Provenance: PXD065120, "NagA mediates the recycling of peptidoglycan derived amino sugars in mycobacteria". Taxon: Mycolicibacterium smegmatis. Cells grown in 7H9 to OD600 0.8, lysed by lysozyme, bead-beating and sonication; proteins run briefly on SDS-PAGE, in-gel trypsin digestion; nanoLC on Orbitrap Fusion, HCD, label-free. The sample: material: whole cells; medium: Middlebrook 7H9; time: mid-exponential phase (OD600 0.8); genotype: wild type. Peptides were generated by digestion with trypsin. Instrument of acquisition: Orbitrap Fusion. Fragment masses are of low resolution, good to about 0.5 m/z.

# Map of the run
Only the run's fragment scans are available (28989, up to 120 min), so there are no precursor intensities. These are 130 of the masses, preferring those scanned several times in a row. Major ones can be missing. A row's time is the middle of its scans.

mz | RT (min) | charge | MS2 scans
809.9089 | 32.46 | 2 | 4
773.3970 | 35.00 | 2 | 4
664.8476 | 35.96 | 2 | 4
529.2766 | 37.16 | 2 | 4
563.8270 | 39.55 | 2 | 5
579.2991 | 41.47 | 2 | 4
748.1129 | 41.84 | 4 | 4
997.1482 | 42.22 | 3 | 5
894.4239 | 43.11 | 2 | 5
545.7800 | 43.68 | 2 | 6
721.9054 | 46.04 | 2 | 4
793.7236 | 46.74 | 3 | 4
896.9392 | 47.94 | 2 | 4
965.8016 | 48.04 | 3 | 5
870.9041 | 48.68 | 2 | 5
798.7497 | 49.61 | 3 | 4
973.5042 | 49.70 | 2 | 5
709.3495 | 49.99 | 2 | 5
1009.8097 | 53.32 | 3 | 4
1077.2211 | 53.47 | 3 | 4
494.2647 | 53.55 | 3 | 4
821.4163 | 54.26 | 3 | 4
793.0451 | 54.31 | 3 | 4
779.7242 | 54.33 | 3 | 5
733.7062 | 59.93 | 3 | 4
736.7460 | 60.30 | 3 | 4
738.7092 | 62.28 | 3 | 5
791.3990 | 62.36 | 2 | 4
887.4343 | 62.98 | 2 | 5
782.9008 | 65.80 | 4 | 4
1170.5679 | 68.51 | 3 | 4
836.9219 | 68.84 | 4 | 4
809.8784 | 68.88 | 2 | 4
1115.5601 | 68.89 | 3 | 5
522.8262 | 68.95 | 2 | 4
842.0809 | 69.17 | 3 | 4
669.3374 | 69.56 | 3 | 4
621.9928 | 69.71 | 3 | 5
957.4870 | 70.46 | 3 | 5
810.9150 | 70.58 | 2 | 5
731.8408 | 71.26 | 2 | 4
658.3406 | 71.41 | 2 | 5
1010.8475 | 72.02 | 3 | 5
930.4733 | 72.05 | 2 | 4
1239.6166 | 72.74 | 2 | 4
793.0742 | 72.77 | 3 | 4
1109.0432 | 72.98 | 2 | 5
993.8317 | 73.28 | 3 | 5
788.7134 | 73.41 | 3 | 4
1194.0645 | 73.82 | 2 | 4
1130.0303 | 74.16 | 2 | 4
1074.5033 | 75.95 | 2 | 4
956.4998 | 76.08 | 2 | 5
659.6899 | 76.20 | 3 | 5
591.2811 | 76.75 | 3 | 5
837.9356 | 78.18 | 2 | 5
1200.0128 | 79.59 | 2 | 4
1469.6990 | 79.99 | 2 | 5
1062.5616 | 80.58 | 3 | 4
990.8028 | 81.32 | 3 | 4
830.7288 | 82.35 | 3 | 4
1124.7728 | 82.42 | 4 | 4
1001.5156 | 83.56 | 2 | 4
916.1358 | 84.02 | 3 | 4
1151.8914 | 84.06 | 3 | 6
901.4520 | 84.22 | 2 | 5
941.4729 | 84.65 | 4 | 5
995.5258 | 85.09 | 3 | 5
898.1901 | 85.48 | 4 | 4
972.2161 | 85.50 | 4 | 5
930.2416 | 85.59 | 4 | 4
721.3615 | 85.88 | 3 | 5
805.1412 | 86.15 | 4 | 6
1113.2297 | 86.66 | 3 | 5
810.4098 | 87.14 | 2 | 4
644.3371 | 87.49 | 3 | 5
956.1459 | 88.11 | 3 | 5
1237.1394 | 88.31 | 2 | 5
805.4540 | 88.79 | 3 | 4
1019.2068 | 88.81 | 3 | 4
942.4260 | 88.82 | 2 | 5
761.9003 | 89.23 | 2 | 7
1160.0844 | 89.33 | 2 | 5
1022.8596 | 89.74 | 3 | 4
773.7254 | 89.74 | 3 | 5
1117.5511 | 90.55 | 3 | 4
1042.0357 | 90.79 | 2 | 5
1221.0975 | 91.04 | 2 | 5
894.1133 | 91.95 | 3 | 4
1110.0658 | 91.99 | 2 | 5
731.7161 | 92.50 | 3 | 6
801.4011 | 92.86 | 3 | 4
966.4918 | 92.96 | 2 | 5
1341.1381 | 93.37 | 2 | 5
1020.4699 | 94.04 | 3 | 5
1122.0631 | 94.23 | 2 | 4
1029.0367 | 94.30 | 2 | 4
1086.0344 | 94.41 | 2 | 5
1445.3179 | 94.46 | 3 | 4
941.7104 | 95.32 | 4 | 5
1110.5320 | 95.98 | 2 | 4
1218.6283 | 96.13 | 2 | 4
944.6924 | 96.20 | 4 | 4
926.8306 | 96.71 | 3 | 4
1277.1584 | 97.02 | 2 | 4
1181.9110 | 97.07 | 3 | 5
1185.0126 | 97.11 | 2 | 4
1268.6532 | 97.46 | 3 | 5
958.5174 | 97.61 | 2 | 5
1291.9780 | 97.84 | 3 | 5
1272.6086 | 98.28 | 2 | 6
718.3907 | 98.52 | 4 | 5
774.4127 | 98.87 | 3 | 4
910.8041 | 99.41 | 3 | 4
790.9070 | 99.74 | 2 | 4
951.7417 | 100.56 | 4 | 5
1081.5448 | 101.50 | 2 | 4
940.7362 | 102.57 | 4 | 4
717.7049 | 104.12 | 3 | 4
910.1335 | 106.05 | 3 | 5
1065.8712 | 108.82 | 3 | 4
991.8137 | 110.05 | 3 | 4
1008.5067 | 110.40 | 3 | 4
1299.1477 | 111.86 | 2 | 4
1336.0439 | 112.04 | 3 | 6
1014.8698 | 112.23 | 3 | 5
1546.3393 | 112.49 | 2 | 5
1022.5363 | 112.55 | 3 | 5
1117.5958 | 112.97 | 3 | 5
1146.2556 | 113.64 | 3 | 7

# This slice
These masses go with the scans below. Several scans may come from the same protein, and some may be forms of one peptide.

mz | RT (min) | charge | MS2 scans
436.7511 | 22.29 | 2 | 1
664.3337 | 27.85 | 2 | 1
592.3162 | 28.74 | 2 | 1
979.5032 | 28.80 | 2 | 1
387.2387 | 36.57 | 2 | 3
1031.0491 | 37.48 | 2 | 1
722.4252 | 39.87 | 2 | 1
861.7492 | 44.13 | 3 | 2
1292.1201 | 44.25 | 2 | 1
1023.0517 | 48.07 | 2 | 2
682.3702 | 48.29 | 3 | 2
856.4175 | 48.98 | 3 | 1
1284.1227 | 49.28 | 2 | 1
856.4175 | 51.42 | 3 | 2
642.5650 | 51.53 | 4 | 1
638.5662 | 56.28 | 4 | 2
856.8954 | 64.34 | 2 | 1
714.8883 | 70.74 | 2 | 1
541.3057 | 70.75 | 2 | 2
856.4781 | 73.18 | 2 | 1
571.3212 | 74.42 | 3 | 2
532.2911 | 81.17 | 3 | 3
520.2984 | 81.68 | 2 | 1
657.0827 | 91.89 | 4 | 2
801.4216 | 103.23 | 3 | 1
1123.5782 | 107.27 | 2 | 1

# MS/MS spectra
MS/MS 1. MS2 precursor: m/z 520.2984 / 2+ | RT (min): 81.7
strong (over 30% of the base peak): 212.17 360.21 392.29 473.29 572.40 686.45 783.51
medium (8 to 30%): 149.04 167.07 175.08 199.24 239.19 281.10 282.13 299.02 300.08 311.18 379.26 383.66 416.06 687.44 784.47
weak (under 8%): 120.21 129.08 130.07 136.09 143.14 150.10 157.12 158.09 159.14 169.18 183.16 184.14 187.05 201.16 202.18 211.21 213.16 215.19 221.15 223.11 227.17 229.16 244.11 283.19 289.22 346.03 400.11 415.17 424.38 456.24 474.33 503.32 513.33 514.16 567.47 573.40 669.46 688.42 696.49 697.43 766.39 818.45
Sequences that fit:
* [+42.0106]-TIPNVLANR (0.99)
Source protein: Adenylosuccinate lyase (purB, A0R4I6)
Annotated peaks:
157.12: y1-H2O
175.08: y1
229.16: a2
239.19: b2-H2O
289.22: y2
360.21: y3
392.29: y7²⁺
456.24: y4-NH3
473.29: y4
474.33: y4 M+1
567.47: b5
572.40: y5
573.40: y5 M+1
669.46: y6-NH3
686.45: y6
687.44: y6 M+1
783.51: y7
784.47: y7 M+1

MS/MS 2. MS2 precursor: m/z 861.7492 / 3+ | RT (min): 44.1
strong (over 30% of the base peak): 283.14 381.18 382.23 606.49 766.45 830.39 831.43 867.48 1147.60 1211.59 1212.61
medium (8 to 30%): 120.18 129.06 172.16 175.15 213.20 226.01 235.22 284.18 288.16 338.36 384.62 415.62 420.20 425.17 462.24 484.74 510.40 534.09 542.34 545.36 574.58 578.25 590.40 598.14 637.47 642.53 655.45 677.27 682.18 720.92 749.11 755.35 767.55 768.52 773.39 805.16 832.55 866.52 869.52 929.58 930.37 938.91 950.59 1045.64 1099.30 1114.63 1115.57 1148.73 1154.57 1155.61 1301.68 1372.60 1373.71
Sequences that fit:
* LM[+15.9949]AGHELVTEGFAPGQVGSSAM[+15.9949]PHK (0.99)
Source protein: Adenylosuccinate lyase (purB, A0R4I6)
Annotated peaks:
120.18: immonium F
129.06: y1-H2O
284.18: y2
381.18: y3
384.62: b7²⁺
484.74: b9²⁺
578.25: b11²⁺
606.49: y12²⁺
755.35: y7-H2O or b15-H2O²⁺
768.52: b7
773.39: y7
830.39: y8
831.43: y8 M+1
867.48: b8
929.58: y9
1114.63: y11
1154.57: b11
1155.61: b11 M+1
1211.59: y12
1212.61: y12 M+1
1301.68: b12
1372.60: b13
1373.71: b13 M+1

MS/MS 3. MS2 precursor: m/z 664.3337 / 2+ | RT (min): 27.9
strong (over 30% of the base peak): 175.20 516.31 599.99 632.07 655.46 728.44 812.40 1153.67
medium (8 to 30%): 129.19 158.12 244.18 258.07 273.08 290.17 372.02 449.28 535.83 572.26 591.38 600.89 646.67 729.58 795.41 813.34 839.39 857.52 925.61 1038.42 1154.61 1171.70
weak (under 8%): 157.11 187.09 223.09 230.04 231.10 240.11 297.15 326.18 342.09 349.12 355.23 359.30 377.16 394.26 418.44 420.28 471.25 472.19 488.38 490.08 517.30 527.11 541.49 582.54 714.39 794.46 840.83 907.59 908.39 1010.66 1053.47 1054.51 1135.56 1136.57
Sequences that fit:
* EQGREPDLIDR (0.99)
Source protein: Adenylosuccinate lyase (purB, A0R4I6)
Annotated peaks:
157.11: y1-H2O
158.12: y1-NH3
175.20: y1
230.04: a2
240.11: b2-H2O
258.07: b2
273.08: y2-NH3
290.17: y2
297.15: b3-H2O
471.25: b4
516.31: y4
517.30: y4 M+1
535.83: y9²⁺
572.26: a5
599.99: y10²⁺
655.46: precursor-H2O²⁺
728.44: y6
729.58: y6 M+1
794.46: b7-H2O
795.41: b7-NH3
812.40: b7
813.34: b7 M+1
839.39: y7-H2O
857.52: y7
907.59: b8-H2O
908.39: b8-NH3
925.61: b8
1010.66: a9
1038.42: b9
1135.56: b10-H2O
1153.67: b10
1154.61: b10 M+1

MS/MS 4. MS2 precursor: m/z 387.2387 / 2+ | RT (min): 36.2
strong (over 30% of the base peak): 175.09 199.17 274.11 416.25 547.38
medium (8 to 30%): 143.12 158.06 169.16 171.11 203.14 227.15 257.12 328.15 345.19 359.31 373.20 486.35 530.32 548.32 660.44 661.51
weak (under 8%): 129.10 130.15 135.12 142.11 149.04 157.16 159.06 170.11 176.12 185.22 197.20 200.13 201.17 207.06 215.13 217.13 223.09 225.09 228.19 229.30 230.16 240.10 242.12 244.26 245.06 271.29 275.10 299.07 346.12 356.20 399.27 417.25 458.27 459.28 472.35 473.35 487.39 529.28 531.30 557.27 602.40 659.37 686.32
Sequences that fit:
* ILMAAVR (0.99)
Source protein: Adenylosuccinate lyase (purB, A0R4I6)
Annotated peaks:
158.06: y1-NH3
175.09: y1
199.17: a2
227.15: b2
257.12: y2-NH3
274.11: y2
328.15: y3-NH3
345.19: y3
416.25: y4
417.25: y4 M+1
530.32: y5-NH3
531.30: y5-NH3 M+1
547.38: y5
548.32: y5 M+1
660.44: y6
661.51: y6 M+1

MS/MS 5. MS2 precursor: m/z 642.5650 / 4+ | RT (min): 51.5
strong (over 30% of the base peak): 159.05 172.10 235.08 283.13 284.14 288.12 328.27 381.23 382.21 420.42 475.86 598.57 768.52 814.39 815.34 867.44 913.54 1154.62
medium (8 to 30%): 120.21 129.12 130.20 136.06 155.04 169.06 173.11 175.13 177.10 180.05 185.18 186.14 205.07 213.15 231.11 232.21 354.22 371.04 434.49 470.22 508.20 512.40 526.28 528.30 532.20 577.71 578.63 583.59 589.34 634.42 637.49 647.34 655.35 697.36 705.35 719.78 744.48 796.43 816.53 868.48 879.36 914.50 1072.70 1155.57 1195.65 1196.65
Compared with scan 2, this peptide measures about 15.99 Da lighter. The peaks in common include that scan's b7, b8, b11 and y3. Moved by the same mass, divided by the ion's charge: that scan's y8 to 814.39, y9 to 913.54, y12 to 1195.65, y12²⁺ to 598.57.
Sequences that fit:
* LM[+15.9949]AGHELVTEGFAPGQVGSSAMPHK (0.98)
Source protein: Adenylosuccinate lyase (purB, A0R4I6)
Annotated peaks:
120.21: immonium F
129.12: y1-H2O
328.27: b6²⁺
381.23: y3
434.49: b8²⁺
512.40: y4
526.28: b5
583.59: y5
598.57: y12²⁺
655.35: b6
768.52: b7
796.43: y8-H2O
814.39: y8
815.34: y8 M+1
867.44: b8
868.48: b8 M+1
913.54: y9
914.50: y9 M+1
1154.62: b11
1155.57: b11 M+1
1195.65: y12

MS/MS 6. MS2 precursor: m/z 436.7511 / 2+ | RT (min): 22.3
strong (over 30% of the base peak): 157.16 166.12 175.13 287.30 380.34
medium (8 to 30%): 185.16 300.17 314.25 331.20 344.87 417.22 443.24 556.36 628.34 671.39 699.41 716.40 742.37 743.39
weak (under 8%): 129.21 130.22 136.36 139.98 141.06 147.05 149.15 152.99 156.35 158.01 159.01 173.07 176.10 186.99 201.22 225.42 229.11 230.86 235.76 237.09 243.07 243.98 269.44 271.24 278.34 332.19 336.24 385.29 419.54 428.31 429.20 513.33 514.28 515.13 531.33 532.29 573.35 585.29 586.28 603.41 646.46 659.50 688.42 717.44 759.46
Sequences that fit:
* LADLERR (0.45)
* IADLERR (0.45)
The sequence fits with Ile and with Leu.
Source protein: Adenylosuccinate lyase (purB, A0R4I6)
Annotated peaks for the first candidate:
157.16: a2
175.13: y1
185.16: b2
287.30: y4²⁺
300.17: b3
314.25: y2-NH3
331.20: y2
344.87: y5²⁺
380.34: y6²⁺
385.29: a4
443.24: y3-NH3
514.28: a5
556.36: y4-NH3
573.35: y4
671.39: y5-NH3
688.42: y5
742.37: y6-NH3
743.39: y6-NH3 M+1
759.46: y6

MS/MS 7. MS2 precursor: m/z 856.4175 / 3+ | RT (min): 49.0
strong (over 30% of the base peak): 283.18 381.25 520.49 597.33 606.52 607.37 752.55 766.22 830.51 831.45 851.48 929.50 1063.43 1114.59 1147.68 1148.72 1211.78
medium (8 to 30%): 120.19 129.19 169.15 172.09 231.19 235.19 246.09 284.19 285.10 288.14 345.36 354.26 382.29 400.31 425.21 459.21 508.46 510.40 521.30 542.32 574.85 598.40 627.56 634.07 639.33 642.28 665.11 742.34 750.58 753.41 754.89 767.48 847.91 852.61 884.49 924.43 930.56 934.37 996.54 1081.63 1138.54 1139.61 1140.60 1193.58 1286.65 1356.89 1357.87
Compared with scan 2, the neutral mass is about 16.00 Da lighter. Shared peaks include scan 2's y2, y3, y8, y9, y11 and y12²⁺. Shifted by that mass: scan 2's b7 to 752.55, b8 to 851.48, b11 to 1138.54.
Sequences that fit:
* LMAGHELVTEGFAPGQVGSSAM[+15.9949]PHK (0.99)
Source protein: Adenylosuccinate lyase (purB, A0R4I6)
Annotated peaks:
120.19: immonium F
129.19: y1-H2O
284.19: y2
288.14: a3
381.25: y3
510.40: b5 or y4-H2O
606.52: y12²⁺
639.33: b6
642.28: y13²⁺
752.55: b7
830.51: y8
831.45: y8 M+1
851.48: b8
852.61: b8 M+1
929.50: y9
930.56: y9 M+1
1081.63: b10
1114.59: y11
1138.54: b11
1193.58: y12-H2O

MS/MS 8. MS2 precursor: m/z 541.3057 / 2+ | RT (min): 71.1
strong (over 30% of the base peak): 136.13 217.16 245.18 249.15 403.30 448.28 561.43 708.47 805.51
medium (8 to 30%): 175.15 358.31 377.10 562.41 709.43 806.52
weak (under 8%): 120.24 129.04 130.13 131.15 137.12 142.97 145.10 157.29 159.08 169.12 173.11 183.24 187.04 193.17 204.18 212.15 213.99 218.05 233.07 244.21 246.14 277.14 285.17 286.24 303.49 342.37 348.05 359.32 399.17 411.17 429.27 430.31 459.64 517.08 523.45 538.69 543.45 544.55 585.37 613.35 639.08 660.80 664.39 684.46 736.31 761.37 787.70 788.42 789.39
Sequences that fit:
* YLPFLATTR (0.99)
Source protein: Adenylosuccinate lyase (purB, A0R4I6)
Annotated peaks:
120.24: immonium F
175.15: y1
249.15: a2
277.14: b2
377.10: y3
403.30: y7²⁺
448.28: y4
543.45: y5-H2O
561.43: y5
562.41: y5 M+1
708.47: y6
709.43: y6 M+1
805.51: y7
806.52: b7

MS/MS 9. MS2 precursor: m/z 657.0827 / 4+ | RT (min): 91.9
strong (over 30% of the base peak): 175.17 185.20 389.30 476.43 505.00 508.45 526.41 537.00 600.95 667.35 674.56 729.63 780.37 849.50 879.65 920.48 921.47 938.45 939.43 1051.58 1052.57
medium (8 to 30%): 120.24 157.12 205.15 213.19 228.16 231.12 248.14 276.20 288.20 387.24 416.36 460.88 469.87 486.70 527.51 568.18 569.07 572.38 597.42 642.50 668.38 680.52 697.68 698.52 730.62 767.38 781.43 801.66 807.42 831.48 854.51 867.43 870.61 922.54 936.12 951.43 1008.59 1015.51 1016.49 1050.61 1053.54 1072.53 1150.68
Sequences that fit:
* SLDHDVLSALVQFGAGPSSM[+15.9949]AHTIR (0.99)
Source protein: Adenylosuccinate lyase (purB, A0R4I6)
Annotated peaks:
120.24: immonium F
157.12: y1-H2O
175.17: y1
288.20: y2
389.30: y3
416.36: y7²⁺
469.87: b9²⁺
508.45: y9²⁺
526.41: y4
527.51: y4 M+1
537.00: y10²⁺
568.18: b5
572.38: y11²⁺
597.42: y5
600.95: y12²⁺
667.35: b6
668.38: b6 M+1
674.56: y13²⁺
780.37: b7 or b23³⁺
831.48: y7
854.51: b17²⁺
867.43: b8
920.48: b9-H2O
921.47: b9-H2O M+1
938.45: b9
939.43: b9 M+1
1015.51: y9
1016.49: y9 M+1
1050.61: b21²⁺
1051.58: b10
1052.57: b10 M+1
1072.53: y10
1150.68: b11

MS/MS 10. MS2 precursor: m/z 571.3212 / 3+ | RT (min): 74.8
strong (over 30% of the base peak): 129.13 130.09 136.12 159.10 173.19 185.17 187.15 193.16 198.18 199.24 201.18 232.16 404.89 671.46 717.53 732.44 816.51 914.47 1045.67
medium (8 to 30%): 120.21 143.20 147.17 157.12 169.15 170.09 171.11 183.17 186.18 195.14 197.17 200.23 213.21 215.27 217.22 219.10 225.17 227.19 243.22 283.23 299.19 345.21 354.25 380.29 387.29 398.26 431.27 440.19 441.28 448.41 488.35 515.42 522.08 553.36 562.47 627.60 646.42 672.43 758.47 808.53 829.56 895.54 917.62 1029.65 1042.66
Sequences that fit:
* QSLELVFSHGVAVVAR (0.90)
Source protein: Adenylosuccinate lyase (purB, A0R4I6)
Annotated peaks:
120.21: immonium F
157.12: y1-H2O
173.19: y3²⁺
198.18: b2-H2O
345.21: y3
404.89: y8²⁺
440.19: b4-H2O
441.28: b4-NH3
448.41: y9²⁺
515.42: y5
522.08: y10²⁺
553.36: b5-H2O
671.46: y7
672.43: y7 M+1
808.53: y8
895.54: y9
1042.66: y10

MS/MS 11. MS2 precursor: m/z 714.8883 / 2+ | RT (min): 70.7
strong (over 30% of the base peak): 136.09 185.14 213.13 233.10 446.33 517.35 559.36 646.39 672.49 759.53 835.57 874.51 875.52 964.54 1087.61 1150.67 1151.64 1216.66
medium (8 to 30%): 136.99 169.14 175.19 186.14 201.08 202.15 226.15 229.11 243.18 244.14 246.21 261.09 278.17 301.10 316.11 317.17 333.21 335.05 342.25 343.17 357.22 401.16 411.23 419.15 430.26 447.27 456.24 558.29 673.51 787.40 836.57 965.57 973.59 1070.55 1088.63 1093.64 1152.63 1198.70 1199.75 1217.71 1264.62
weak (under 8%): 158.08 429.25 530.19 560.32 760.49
Sequences that fit:
* VLENVDLESIAAR (0.99)
Source protein: Adenylosuccinate lyase (purB, A0R4I6)
Annotated peaks:
158.08: y1-NH3
175.19: y1
185.14: a2
213.13: b2
229.11: y2-NH3
246.21: y2
317.17: y3
342.25: b3
430.26: y4
456.24: b4
517.35: y5
646.39: y6
759.53: y7
760.49: y7 M+1
874.51: y8
875.52: y8 M+1
973.59: y9
1070.55: y10-NH3
1087.61: y10
1088.63: y10 M+1
1198.70: y11-H2O
1216.66: y11
1217.71: y11 M+1

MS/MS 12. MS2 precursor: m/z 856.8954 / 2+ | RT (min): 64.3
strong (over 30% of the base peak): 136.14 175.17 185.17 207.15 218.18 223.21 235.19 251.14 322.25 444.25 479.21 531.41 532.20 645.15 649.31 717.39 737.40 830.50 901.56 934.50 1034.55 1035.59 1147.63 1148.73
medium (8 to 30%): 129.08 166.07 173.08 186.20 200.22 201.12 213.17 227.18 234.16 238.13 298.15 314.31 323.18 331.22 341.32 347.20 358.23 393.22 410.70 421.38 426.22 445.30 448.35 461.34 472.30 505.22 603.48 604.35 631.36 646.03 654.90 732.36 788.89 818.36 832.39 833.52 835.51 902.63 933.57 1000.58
Sequences that fit:
* YASDEM[+15.9949]VAIWSPEAK (0.99)
Source protein: Adenylosuccinate lyase (purB, A0R4I6)
Annotated peaks:
129.08: y1-H2O
200.22: y2-H2O
201.12: y2-NH3
207.15: a2
218.18: y2
235.19: b2
322.25: b3
347.20: y3
426.22: y4-H2O
444.25: y4
445.30: y4 M+1
531.41: y5
717.39: y6
830.50: y7
901.56: y8
902.63: y8 M+1
1000.58: y9
1147.63: y10

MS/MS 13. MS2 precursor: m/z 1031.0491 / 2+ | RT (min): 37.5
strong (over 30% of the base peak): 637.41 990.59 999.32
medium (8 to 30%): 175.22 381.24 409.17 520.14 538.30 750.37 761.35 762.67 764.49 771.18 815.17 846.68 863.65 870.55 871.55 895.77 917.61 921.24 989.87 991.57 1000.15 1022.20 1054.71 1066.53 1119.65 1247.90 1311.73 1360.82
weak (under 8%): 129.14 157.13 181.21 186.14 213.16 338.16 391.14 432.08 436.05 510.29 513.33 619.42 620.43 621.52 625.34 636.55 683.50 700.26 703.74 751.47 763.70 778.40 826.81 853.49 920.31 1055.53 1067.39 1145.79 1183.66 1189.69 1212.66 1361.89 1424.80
Sequences that fit:
* EAAHEVIKEHAVAVALAM[+15.9949]R (0.99)
Source protein: Adenylosuccinate lyase (purB, A0R4I6)
Annotated peaks:
157.13: y1-H2O
175.22: y1
381.24: a4
391.14: b4-H2O
409.17: b4
510.29: a5
520.14: b5-H2O
538.30: b5
619.42: b6-H2O
637.41: b6
750.37: b7
751.47: b7 M+1
762.67: y14²⁺
846.68: y8
870.55: b17²⁺
895.77: y16²⁺
917.61: y9
990.59: b9-NH3
991.57: b9-NH3 M+1
1022.20: precursor-H2O²⁺
1054.71: y10
1055.53: y10 M+1
1183.66: y11
1311.73: y12
1424.80: y13

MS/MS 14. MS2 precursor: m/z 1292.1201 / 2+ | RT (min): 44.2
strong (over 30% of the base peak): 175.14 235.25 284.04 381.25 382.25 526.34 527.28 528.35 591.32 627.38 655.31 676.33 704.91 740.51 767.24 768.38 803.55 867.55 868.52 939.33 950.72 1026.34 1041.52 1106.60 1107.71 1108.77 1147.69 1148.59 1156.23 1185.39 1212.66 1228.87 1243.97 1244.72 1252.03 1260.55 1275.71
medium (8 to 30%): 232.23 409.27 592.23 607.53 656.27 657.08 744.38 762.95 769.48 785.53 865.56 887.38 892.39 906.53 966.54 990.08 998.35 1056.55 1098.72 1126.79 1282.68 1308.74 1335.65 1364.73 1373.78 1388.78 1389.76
Same neutral mass as scan 2, at another charge and at about the same time. Recurring here: that scan's b7, b8 and y3.
Sequences that fit:
* LM[+15.9949]AGHELVTEGFAPGQVGSSAM[+15.9949]PHK (0.90)
Source protein: Adenylosuccinate lyase (purB, A0R4I6)
Annotated peaks:
381.25: y3
526.34: b5
527.28: b5 M+1
528.35: y4
655.31: b6
656.27: b6 M+1
768.38: b7
769.48: b7 M+1
867.55: b8
1126.79: y22²⁺
1282.68: y13

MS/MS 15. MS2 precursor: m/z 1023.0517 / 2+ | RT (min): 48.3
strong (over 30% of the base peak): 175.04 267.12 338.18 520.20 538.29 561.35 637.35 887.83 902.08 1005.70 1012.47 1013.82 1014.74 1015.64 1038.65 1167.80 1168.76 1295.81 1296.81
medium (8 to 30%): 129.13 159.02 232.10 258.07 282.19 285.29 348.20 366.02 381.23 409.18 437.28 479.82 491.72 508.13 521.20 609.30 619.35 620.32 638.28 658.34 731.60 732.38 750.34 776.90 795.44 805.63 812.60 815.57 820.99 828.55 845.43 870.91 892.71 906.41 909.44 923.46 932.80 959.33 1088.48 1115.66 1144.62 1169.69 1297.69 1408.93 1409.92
Compared with scan 13, this peptide measures about 15.99 Da lighter. Recurring here: scan 13's b4, b5, b6, b7 and y1. Moved by the same mass, divided by the ion's charge: scan 13's y10 to 1038.65, y11 to 1167.80, y12 to 1295.81, y13 to 1408.93, y16²⁺ to 887.83.
Sequences that fit:
* EAAHEVIKEHAVAVALAMR (0.99)
Source protein: Adenylosuccinate lyase (purB, A0R4I6)
Annotated peaks:
175.04: y1
381.23: a4
409.18: b4
520.20: b5-H2O or y10²⁺
538.29: b5
561.35: y5
609.30: a6
619.35: b6-H2O
620.32: b6-H2O M+1
637.35: b6
638.28: b6 M+1
731.60: y7
750.34: b7
812.60: y8-H2O
887.83: y16²⁺
1013.82: precursor-H2O²⁺
1038.65: y10
1144.62: b10
1167.80: y11
1168.76: y11 M+1
1295.81: y12
1296.81: b12-H2O
1408.93: y13

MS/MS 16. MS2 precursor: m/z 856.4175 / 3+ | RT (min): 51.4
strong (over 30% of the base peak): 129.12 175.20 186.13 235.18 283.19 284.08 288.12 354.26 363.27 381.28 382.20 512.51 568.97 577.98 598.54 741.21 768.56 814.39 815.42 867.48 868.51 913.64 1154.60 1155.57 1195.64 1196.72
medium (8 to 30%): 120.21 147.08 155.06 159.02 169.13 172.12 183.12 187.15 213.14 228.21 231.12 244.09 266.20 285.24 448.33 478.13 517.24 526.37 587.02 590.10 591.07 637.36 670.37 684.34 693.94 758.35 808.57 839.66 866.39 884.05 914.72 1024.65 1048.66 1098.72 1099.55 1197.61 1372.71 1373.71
The same neutral mass as scan 5, in a different charge state and at about the same time. The peaks in common include scan 5's b8, b11, y3, y4, y8, y9, y12 and y12²⁺.
Sequences that fit:
* LM[+15.9949]AGHELVTEGFAPGQVGSSAMPHK (0.99)
Source protein: Adenylosuccinate lyase (purB, A0R4I6)
Annotated peaks:
120.21: immonium F
129.12: y1-H2O
147.08: y1
266.20: y2-H2O
363.27: y3-H2O
381.28: y3
512.51: y4
526.37: b5
577.98: b11²⁺
598.54: y12²⁺
637.36: b6-H2O
670.37: y6
768.56: b7
814.39: y8
815.42: y8 M+1
867.48: b8
868.51: b8 M+1
913.64: y9
914.72: y9 M+1
1098.72: y11
1099.55: y11 M+1
1154.60: b11
1155.57: b11 M+1
1195.64: y12
1196.72: y12 M+1
1372.71: b13
1373.71: b13 M+1

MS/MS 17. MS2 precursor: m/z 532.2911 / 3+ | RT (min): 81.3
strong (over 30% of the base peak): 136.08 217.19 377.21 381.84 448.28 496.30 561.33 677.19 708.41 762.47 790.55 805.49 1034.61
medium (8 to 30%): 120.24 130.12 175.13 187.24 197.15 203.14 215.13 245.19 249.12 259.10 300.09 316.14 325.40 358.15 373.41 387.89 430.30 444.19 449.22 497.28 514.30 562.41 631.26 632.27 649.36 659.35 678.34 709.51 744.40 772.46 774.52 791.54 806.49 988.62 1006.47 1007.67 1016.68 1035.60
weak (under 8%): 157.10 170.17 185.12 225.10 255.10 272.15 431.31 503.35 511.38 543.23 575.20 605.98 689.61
Against scan 8, this peptide measures about 513.25 Da heavier. Recurring here: scan 8's y1, y3, y4, y5, y6 and y7. Moved by the same mass: scan 8's b2 to 790.55 (b6 here).
Sequences that fit:
* ELDRYLPFLATTR (0.99)
Source protein: Adenylosuccinate lyase (purB, A0R4I6)
Annotated peaks:
120.24: immonium F
136.08: immonium Y
157.10: y1-H2O
175.13: y1
215.13: a2
225.10: b2-H2O
358.15: b3
377.21: y3
430.30: y4-H2O
444.19: b7²⁺
448.28: y4
449.22: y4 M+1
496.30: b4-H2O
514.30: b4
561.33: y5
562.41: y5 M+1
649.36: a5
659.35: b5-H2O
677.19: y11²⁺
708.41: y6
709.51: y6 M+1
772.46: b6-H2O
790.55: b6
791.54: b6 M+1
805.49: y7
806.49: y7 M+1
1034.61: b8
1035.60: b8 M+1

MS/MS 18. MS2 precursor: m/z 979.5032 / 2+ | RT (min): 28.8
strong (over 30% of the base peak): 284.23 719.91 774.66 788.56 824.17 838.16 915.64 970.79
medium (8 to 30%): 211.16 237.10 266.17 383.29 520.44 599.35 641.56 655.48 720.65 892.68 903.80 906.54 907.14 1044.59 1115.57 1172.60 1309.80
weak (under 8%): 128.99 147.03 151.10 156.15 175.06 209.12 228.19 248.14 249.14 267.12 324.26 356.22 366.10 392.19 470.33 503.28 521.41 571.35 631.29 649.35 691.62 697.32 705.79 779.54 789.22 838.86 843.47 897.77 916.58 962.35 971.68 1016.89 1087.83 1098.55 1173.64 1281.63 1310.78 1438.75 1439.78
Sequences that fit:
* ARIEEFNALAGHEHVHK (0.99)
Source protein: Adenylosuccinate lyase (purB, A0R4I6)
Annotated peaks:
147.03: y1
211.16: b2-NH3
228.19: b2
266.17: y2-H2O
284.23: y2
324.26: b3-NH3
383.29: y3
470.33: b4
503.28: y4-NH3
520.44: y4
521.41: y4 M+1
571.35: a5
599.35: b5
631.29: y5-H2O
649.35: y5
655.48: b12²⁺
719.91: b13²⁺
788.56: b14²⁺
838.16: b15²⁺
906.54: b16²⁺
970.79: precursor-H2O²⁺
1044.59: b9
1115.57: b10
1172.60: b11
1173.64: b11 M+1
1281.63: a12
1309.80: b12
1310.78: b12 M+1
1438.75: b13
1439.78: b13 M+1

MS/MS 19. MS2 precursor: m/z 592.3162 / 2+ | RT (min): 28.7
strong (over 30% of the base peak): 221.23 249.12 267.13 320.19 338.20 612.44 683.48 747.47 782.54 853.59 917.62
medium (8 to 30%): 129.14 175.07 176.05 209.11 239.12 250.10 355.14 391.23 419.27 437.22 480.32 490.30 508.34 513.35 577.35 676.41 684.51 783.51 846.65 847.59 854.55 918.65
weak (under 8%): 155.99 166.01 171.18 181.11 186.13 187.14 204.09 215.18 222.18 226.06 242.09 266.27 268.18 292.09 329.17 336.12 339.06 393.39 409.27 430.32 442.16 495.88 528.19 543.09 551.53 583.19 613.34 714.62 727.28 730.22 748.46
Compared with scan 13, the neutral mass is about 877.47 Da lighter. Shared peaks include scan 13's y1, y8 and y9.
Sequences that fit:
* EHAVAVALAM[+15.9949]R (0.99)
Source protein: Adenylosuccinate lyase (purB, A0R4I6)
Annotated peaks:
175.07: y1
239.12: a2
249.12: b2-H2O
267.13: b2
320.19: b3-H2O
338.20: b3
409.27: a4
419.27: b4-H2O
437.22: b4
480.32: a5
490.30: b5-H2O
508.34: b5
577.35: y5
676.41: y6
747.47: y7
748.46: y7 M+1
846.65: y8
847.59: y8 M+1
917.62: y9
918.65: y9 M+1

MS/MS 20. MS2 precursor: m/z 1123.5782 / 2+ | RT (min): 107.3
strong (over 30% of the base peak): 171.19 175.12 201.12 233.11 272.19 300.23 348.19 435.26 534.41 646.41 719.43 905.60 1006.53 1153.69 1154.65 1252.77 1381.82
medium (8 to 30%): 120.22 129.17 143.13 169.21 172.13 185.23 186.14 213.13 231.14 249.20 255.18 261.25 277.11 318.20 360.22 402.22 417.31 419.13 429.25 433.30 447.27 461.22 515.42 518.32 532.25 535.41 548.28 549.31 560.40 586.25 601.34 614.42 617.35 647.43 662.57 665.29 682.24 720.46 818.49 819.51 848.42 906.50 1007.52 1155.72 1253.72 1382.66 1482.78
Sequences that fit:
* VAEFLGFTEVFTSVGQVYPR (0.99)
Source protein: Adenylosuccinate lyase (purB, A0R4I6)
Annotated peaks:
120.22: immonium F
143.13: a2
171.19: b2
175.12: y1
255.18: y2-NH3
272.19: y2 or a3
300.23: b3
417.31: y3-H2O
429.25: b4-H2O
435.26: y3
447.27: b4
534.41: y4
560.40: b5
617.35: b6
719.43: y6
720.46: y6 M+1
818.49: y7
905.60: y8
906.50: y8 M+1
1006.53: y9
1007.52: y9 M+1
1153.69: y10
1154.65: y10 M+1
1252.77: y11
1253.72: y11 M+1
1381.82: y12
1382.66: y12 M+1
1482.78: y13

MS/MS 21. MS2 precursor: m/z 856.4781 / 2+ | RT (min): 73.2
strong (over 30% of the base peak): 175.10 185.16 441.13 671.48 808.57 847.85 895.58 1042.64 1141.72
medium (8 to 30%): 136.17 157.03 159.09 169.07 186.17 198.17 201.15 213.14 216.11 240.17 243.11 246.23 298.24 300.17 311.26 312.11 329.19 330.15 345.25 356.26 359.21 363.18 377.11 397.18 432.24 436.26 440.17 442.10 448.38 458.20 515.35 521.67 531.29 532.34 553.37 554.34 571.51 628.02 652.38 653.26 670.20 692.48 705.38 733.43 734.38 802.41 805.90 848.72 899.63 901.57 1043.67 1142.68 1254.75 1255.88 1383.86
The same neutral mass as scan 10, in a different charge state, but 2 min earlier. Shared peaks include scan 10's y3, y5, y7, y8, y9, y9²⁺ and y10.
Sequences that fit:
* QSLELVFSHGVAVVAR (0.99)
Source protein: Adenylosuccinate lyase (purB, A0R4I6)
Annotated peaks:
175.10: y1
198.17: b2-H2O
216.11: b2
246.23: y2
311.26: b3-H2O
329.19: b3
345.25: y3
440.17: b4-H2O
448.38: y9²⁺
458.20: b4
515.35: y5
553.37: b5-H2O
571.51: y11²⁺ or b5
628.02: y12²⁺
652.38: b6-H2O
671.48: y7
692.48: y13²⁺
808.57: y8
847.85: precursor-H2O²⁺
895.58: y9
1042.64: y10
1043.67: y10 M+1
1141.72: y11
1142.68: y11 M+1
1254.75: y12
1255.88: y12 M+1
1383.86: y13

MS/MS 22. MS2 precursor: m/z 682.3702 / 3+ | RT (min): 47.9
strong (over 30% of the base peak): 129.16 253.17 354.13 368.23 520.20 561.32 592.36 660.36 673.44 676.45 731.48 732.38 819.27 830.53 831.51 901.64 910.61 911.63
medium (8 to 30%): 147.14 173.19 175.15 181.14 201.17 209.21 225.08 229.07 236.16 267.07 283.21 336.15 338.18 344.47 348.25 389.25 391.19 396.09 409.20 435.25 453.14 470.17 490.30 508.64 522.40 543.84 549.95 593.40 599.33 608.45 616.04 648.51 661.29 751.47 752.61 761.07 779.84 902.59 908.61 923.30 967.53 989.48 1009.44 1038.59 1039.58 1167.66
The same neutral mass as scan 15, in a different charge state and at about the same time. Shared peaks include scan 15's b4, y1, y5, y7, y10 and y11.
Sequences that fit:
* EAAHEVIKEHAVAVALAMR (0.99)
Source protein: Adenylosuccinate lyase (purB, A0R4I6)
Annotated peaks:
173.19: a2
175.15: y1
201.17: b2
391.19: b4-H2O
409.20: b4
490.30: y4
520.20: y10²⁺ or b5-H2O
561.32: y5
592.36: y16³⁺
599.33: b11-H2O²⁺
608.45: b11²⁺
616.04: y17³⁺
648.51: y12²⁺
660.36: y6
661.29: y6 M+1
676.45: precursor-H2O³⁺
731.48: y7
732.38: y7 M+1
819.27: y15²⁺
830.53: y8
831.51: y8 M+1
901.64: y9
902.59: y9 M+1
923.30: y17²⁺
1038.59: y10
1039.58: y10 M+1
1167.66: y11

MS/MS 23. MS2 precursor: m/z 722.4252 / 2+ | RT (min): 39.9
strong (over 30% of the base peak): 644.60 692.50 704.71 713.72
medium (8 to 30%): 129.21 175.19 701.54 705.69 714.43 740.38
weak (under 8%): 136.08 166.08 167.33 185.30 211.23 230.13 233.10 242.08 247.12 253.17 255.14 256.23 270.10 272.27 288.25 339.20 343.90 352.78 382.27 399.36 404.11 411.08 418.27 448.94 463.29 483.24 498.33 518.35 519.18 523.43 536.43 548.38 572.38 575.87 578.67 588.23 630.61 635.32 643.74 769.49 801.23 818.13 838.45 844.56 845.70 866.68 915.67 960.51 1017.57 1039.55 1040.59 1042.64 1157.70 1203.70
Sequences that fit:
* LRELIDRYPLR (0.99)
Source protein: Adenylosuccinate lyase (purB, A0R4I6)
Annotated peaks:
136.08: immonium Y
175.19: y1
253.17: b2-NH3
288.25: y2
352.78: y5²⁺
382.27: b3-NH3
399.36: b3
548.38: y4
704.71: y5
705.69: y5 M+1
713.72: precursor-H2O²⁺
740.38: b6
1042.64: b8-NH3
1157.70: y9-NH3

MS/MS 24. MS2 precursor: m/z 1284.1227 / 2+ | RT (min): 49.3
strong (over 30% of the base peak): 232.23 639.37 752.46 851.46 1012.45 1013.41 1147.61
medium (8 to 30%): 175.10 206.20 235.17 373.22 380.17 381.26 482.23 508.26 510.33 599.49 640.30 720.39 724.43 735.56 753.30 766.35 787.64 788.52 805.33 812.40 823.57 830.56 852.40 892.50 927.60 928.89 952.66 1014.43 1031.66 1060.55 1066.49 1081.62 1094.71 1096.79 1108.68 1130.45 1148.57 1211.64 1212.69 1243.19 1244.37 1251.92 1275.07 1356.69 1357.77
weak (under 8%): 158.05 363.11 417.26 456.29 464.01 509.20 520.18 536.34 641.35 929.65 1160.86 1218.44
The same neutral mass as scan 7, at another charge and at about the same time. Recurring here: scan 7's b6, b7, b8, b10, y3 and y8.
Sequences that fit:
* LMAGHELVTEGFAPGQVGSSAM[+15.9949]PHK (0.99)
Source protein: Adenylosuccinate lyase (purB, A0R4I6)
Annotated peaks:
373.22: b4
381.26: y3
482.23: a5
510.33: b5
599.49: y5
639.37: b6
640.30: b6 M+1
724.43: a7
752.46: b7
753.30: b7 M+1
812.40: y8-H2O
823.57: a8
830.56: y8
851.46: b8
852.40: b8 M+1
952.66: b9
1081.62: b10
1211.64: y12
1212.69: y12 M+1
1275.07: precursor-H2O²⁺
1356.69: b13
1357.77: b13 M+1

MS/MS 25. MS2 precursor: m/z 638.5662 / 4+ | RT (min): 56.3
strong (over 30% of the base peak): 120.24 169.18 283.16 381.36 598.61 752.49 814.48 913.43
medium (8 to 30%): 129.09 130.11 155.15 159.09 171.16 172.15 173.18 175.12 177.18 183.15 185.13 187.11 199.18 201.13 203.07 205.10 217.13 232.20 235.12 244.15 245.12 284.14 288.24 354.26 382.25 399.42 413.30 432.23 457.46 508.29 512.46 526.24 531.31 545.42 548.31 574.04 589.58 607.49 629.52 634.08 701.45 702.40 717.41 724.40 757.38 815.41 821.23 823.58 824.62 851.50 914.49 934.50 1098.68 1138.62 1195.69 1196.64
Against scan 7, the neutral mass is about 15.99 Da lighter. Recurring here: that scan's b7, b8, b11 and y3. Shifted by that mass, divided by the ion's charge: scan 7's y8 to 814.48, y9 to 913.43, y11 to 1098.68, y12²⁺ to 598.61, y13²⁺ to 634.08.
Sequences that fit:
* LMAGHELVTEGFAPGQVGSSAMPHK (0.99)
Source protein: Adenylosuccinate lyase (purB, A0R4I6)
Annotated peaks:
120.24: immonium F
129.09: y1-H2O
217.13: a2
288.24: a3
381.36: y3
382.25: y3 M+1
457.46: y9²⁺
512.46: y4
598.61: y12²⁺
634.08: y13²⁺
752.49: b7
757.38: y7
814.48: y8
815.41: y8 M+1
851.50: b8
913.43: y9
914.49: y9 M+1
934.50: b9-H2O
1098.68: y11
1138.62: b11
1195.69: y12
1196.64: y12 M+1

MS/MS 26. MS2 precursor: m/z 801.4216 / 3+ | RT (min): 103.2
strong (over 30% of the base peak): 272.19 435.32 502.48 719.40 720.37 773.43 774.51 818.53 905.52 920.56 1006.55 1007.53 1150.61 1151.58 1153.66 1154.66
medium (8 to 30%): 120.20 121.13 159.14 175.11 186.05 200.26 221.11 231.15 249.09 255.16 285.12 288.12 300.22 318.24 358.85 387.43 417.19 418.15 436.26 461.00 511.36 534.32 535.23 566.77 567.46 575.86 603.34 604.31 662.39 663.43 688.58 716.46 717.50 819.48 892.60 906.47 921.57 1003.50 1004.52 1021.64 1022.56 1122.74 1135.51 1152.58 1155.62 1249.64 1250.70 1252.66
Against scan 20, the neutral mass is about 156.10 Da heavier. Shared peaks include that scan's y3, y4, y6, y7, y8, y9, y10 and y11. Moved by the same mass: scan 20's b4 to 603.34 (b5 here), b5 to 716.46 (b6 here), b6 to 773.43 (b7 here).
Sequences that fit:
* RVAEFLGFTEVFTSVGQVYPR (0.99)
Source protein: Adenylosuccinate lyase (purB, A0R4I6)
Annotated peaks:
120.20: immonium F
175.11: y1
255.16: y2-NH3
272.19: y2
358.85: b6²⁺
387.43: b7²⁺
435.32: y3
436.26: y3 M+1
461.00: b8²⁺
511.36: b9²⁺
534.32: y4
535.23: y4 M+1
566.77: b10-H2O²⁺
575.86: b10²⁺
603.34: b5
604.31: b5 M+1
662.39: y5
663.43: y5 M+1
716.46: b6
717.50: b6 M+1
719.40: y6
720.37: y6 M+1
773.43: b7
774.51: b7 M+1
818.53: y7
819.48: y7 M+1
905.52: y8
906.47: y8 M+1
920.56: b8
921.57: b8 M+1
1003.50: b9-H2O
1006.55: y9
1007.53: y9 M+1
1021.64: b9
1022.56: b9 M+1
1150.61: b10
1151.58: b10 M+1
1153.66: y10
1154.66: y10 M+1
1249.64: b11
1252.66: y11

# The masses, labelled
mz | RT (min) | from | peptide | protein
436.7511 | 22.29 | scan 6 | LADLERR (I or L uncertain) | purB
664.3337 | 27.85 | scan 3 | EQGREPDLIDR | purB
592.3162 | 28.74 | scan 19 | EHAVAVALAM[+15.9949]R | purB
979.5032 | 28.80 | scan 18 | ARIEEFNALAGHEHVHK | purB
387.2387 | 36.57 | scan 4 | ILMAAVR | purB
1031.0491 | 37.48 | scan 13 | EAAHEVIKEHAVAVALAM[+15.9949]R | purB
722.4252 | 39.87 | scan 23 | LRELIDRYPLR | purB
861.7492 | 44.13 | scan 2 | LM[+15.9949]AGHELVTEGFAPGQVGSSAM[+15.9949]PHK | purB
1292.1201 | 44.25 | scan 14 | LM[+15.9949]AGHELVTEGFAPGQVGSSAM[+15.9949]PHK | purB
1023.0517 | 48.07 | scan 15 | EAAHEVIKEHAVAVALAMR | purB
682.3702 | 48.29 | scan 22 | EAAHEVIKEHAVAVALAMR | purB
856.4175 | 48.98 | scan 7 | LMAGHELVTEGFAPGQVGSSAM[+15.9949]PHK | purB
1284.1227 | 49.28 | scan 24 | LMAGHELVTEGFAPGQVGSSAM[+15.9949]PHK | purB
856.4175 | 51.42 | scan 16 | LM[+15.9949]AGHELVTEGFAPGQVGSSAMPHK | purB
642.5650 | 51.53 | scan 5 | LM[+15.9949]AGHELVTEGFAPGQVGSSAMPHK | purB
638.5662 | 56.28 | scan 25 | LMAGHELVTEGFAPGQVGSSAMPHK | purB
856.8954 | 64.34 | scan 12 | YASDEM[+15.9949]VAIWSPEAK | purB
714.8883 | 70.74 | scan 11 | VLENVDLESIAAR | purB
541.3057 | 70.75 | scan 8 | YLPFLATTR | purB
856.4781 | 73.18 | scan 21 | QSLELVFSHGVAVVAR | purB
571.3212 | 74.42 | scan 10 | QSLELVFSHGVAVVAR | purB
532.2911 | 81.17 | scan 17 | ELDRYLPFLATTR | purB
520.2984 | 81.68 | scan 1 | [+42.0106]-TIPNVLANR | purB
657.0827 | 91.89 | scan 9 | SLDHDVLSALVQFGAGPSSM[+15.9949]AHTIR | purB
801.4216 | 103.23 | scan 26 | RVAEFLGFTEVFTSVGQVYPR | purB
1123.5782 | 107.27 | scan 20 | VAEFLGFTEVFTSVGQVYPR | purB

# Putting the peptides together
- Scans 1, 2, 3, 4, 5, 6, 7, 8, 9, 10, 11, 12, 13, 14, 15, 16, 17, 18, 19, 20, 21, 22, 23, 24, 25 and 26: 17 peptides of Adenylosuccinate lyase (purB, A0R4I6). These scans cover residues 4-27, 60-72, 82-98, 116-131, 176-186, 209-285, 362-381 and 387-416 of its 474 residues.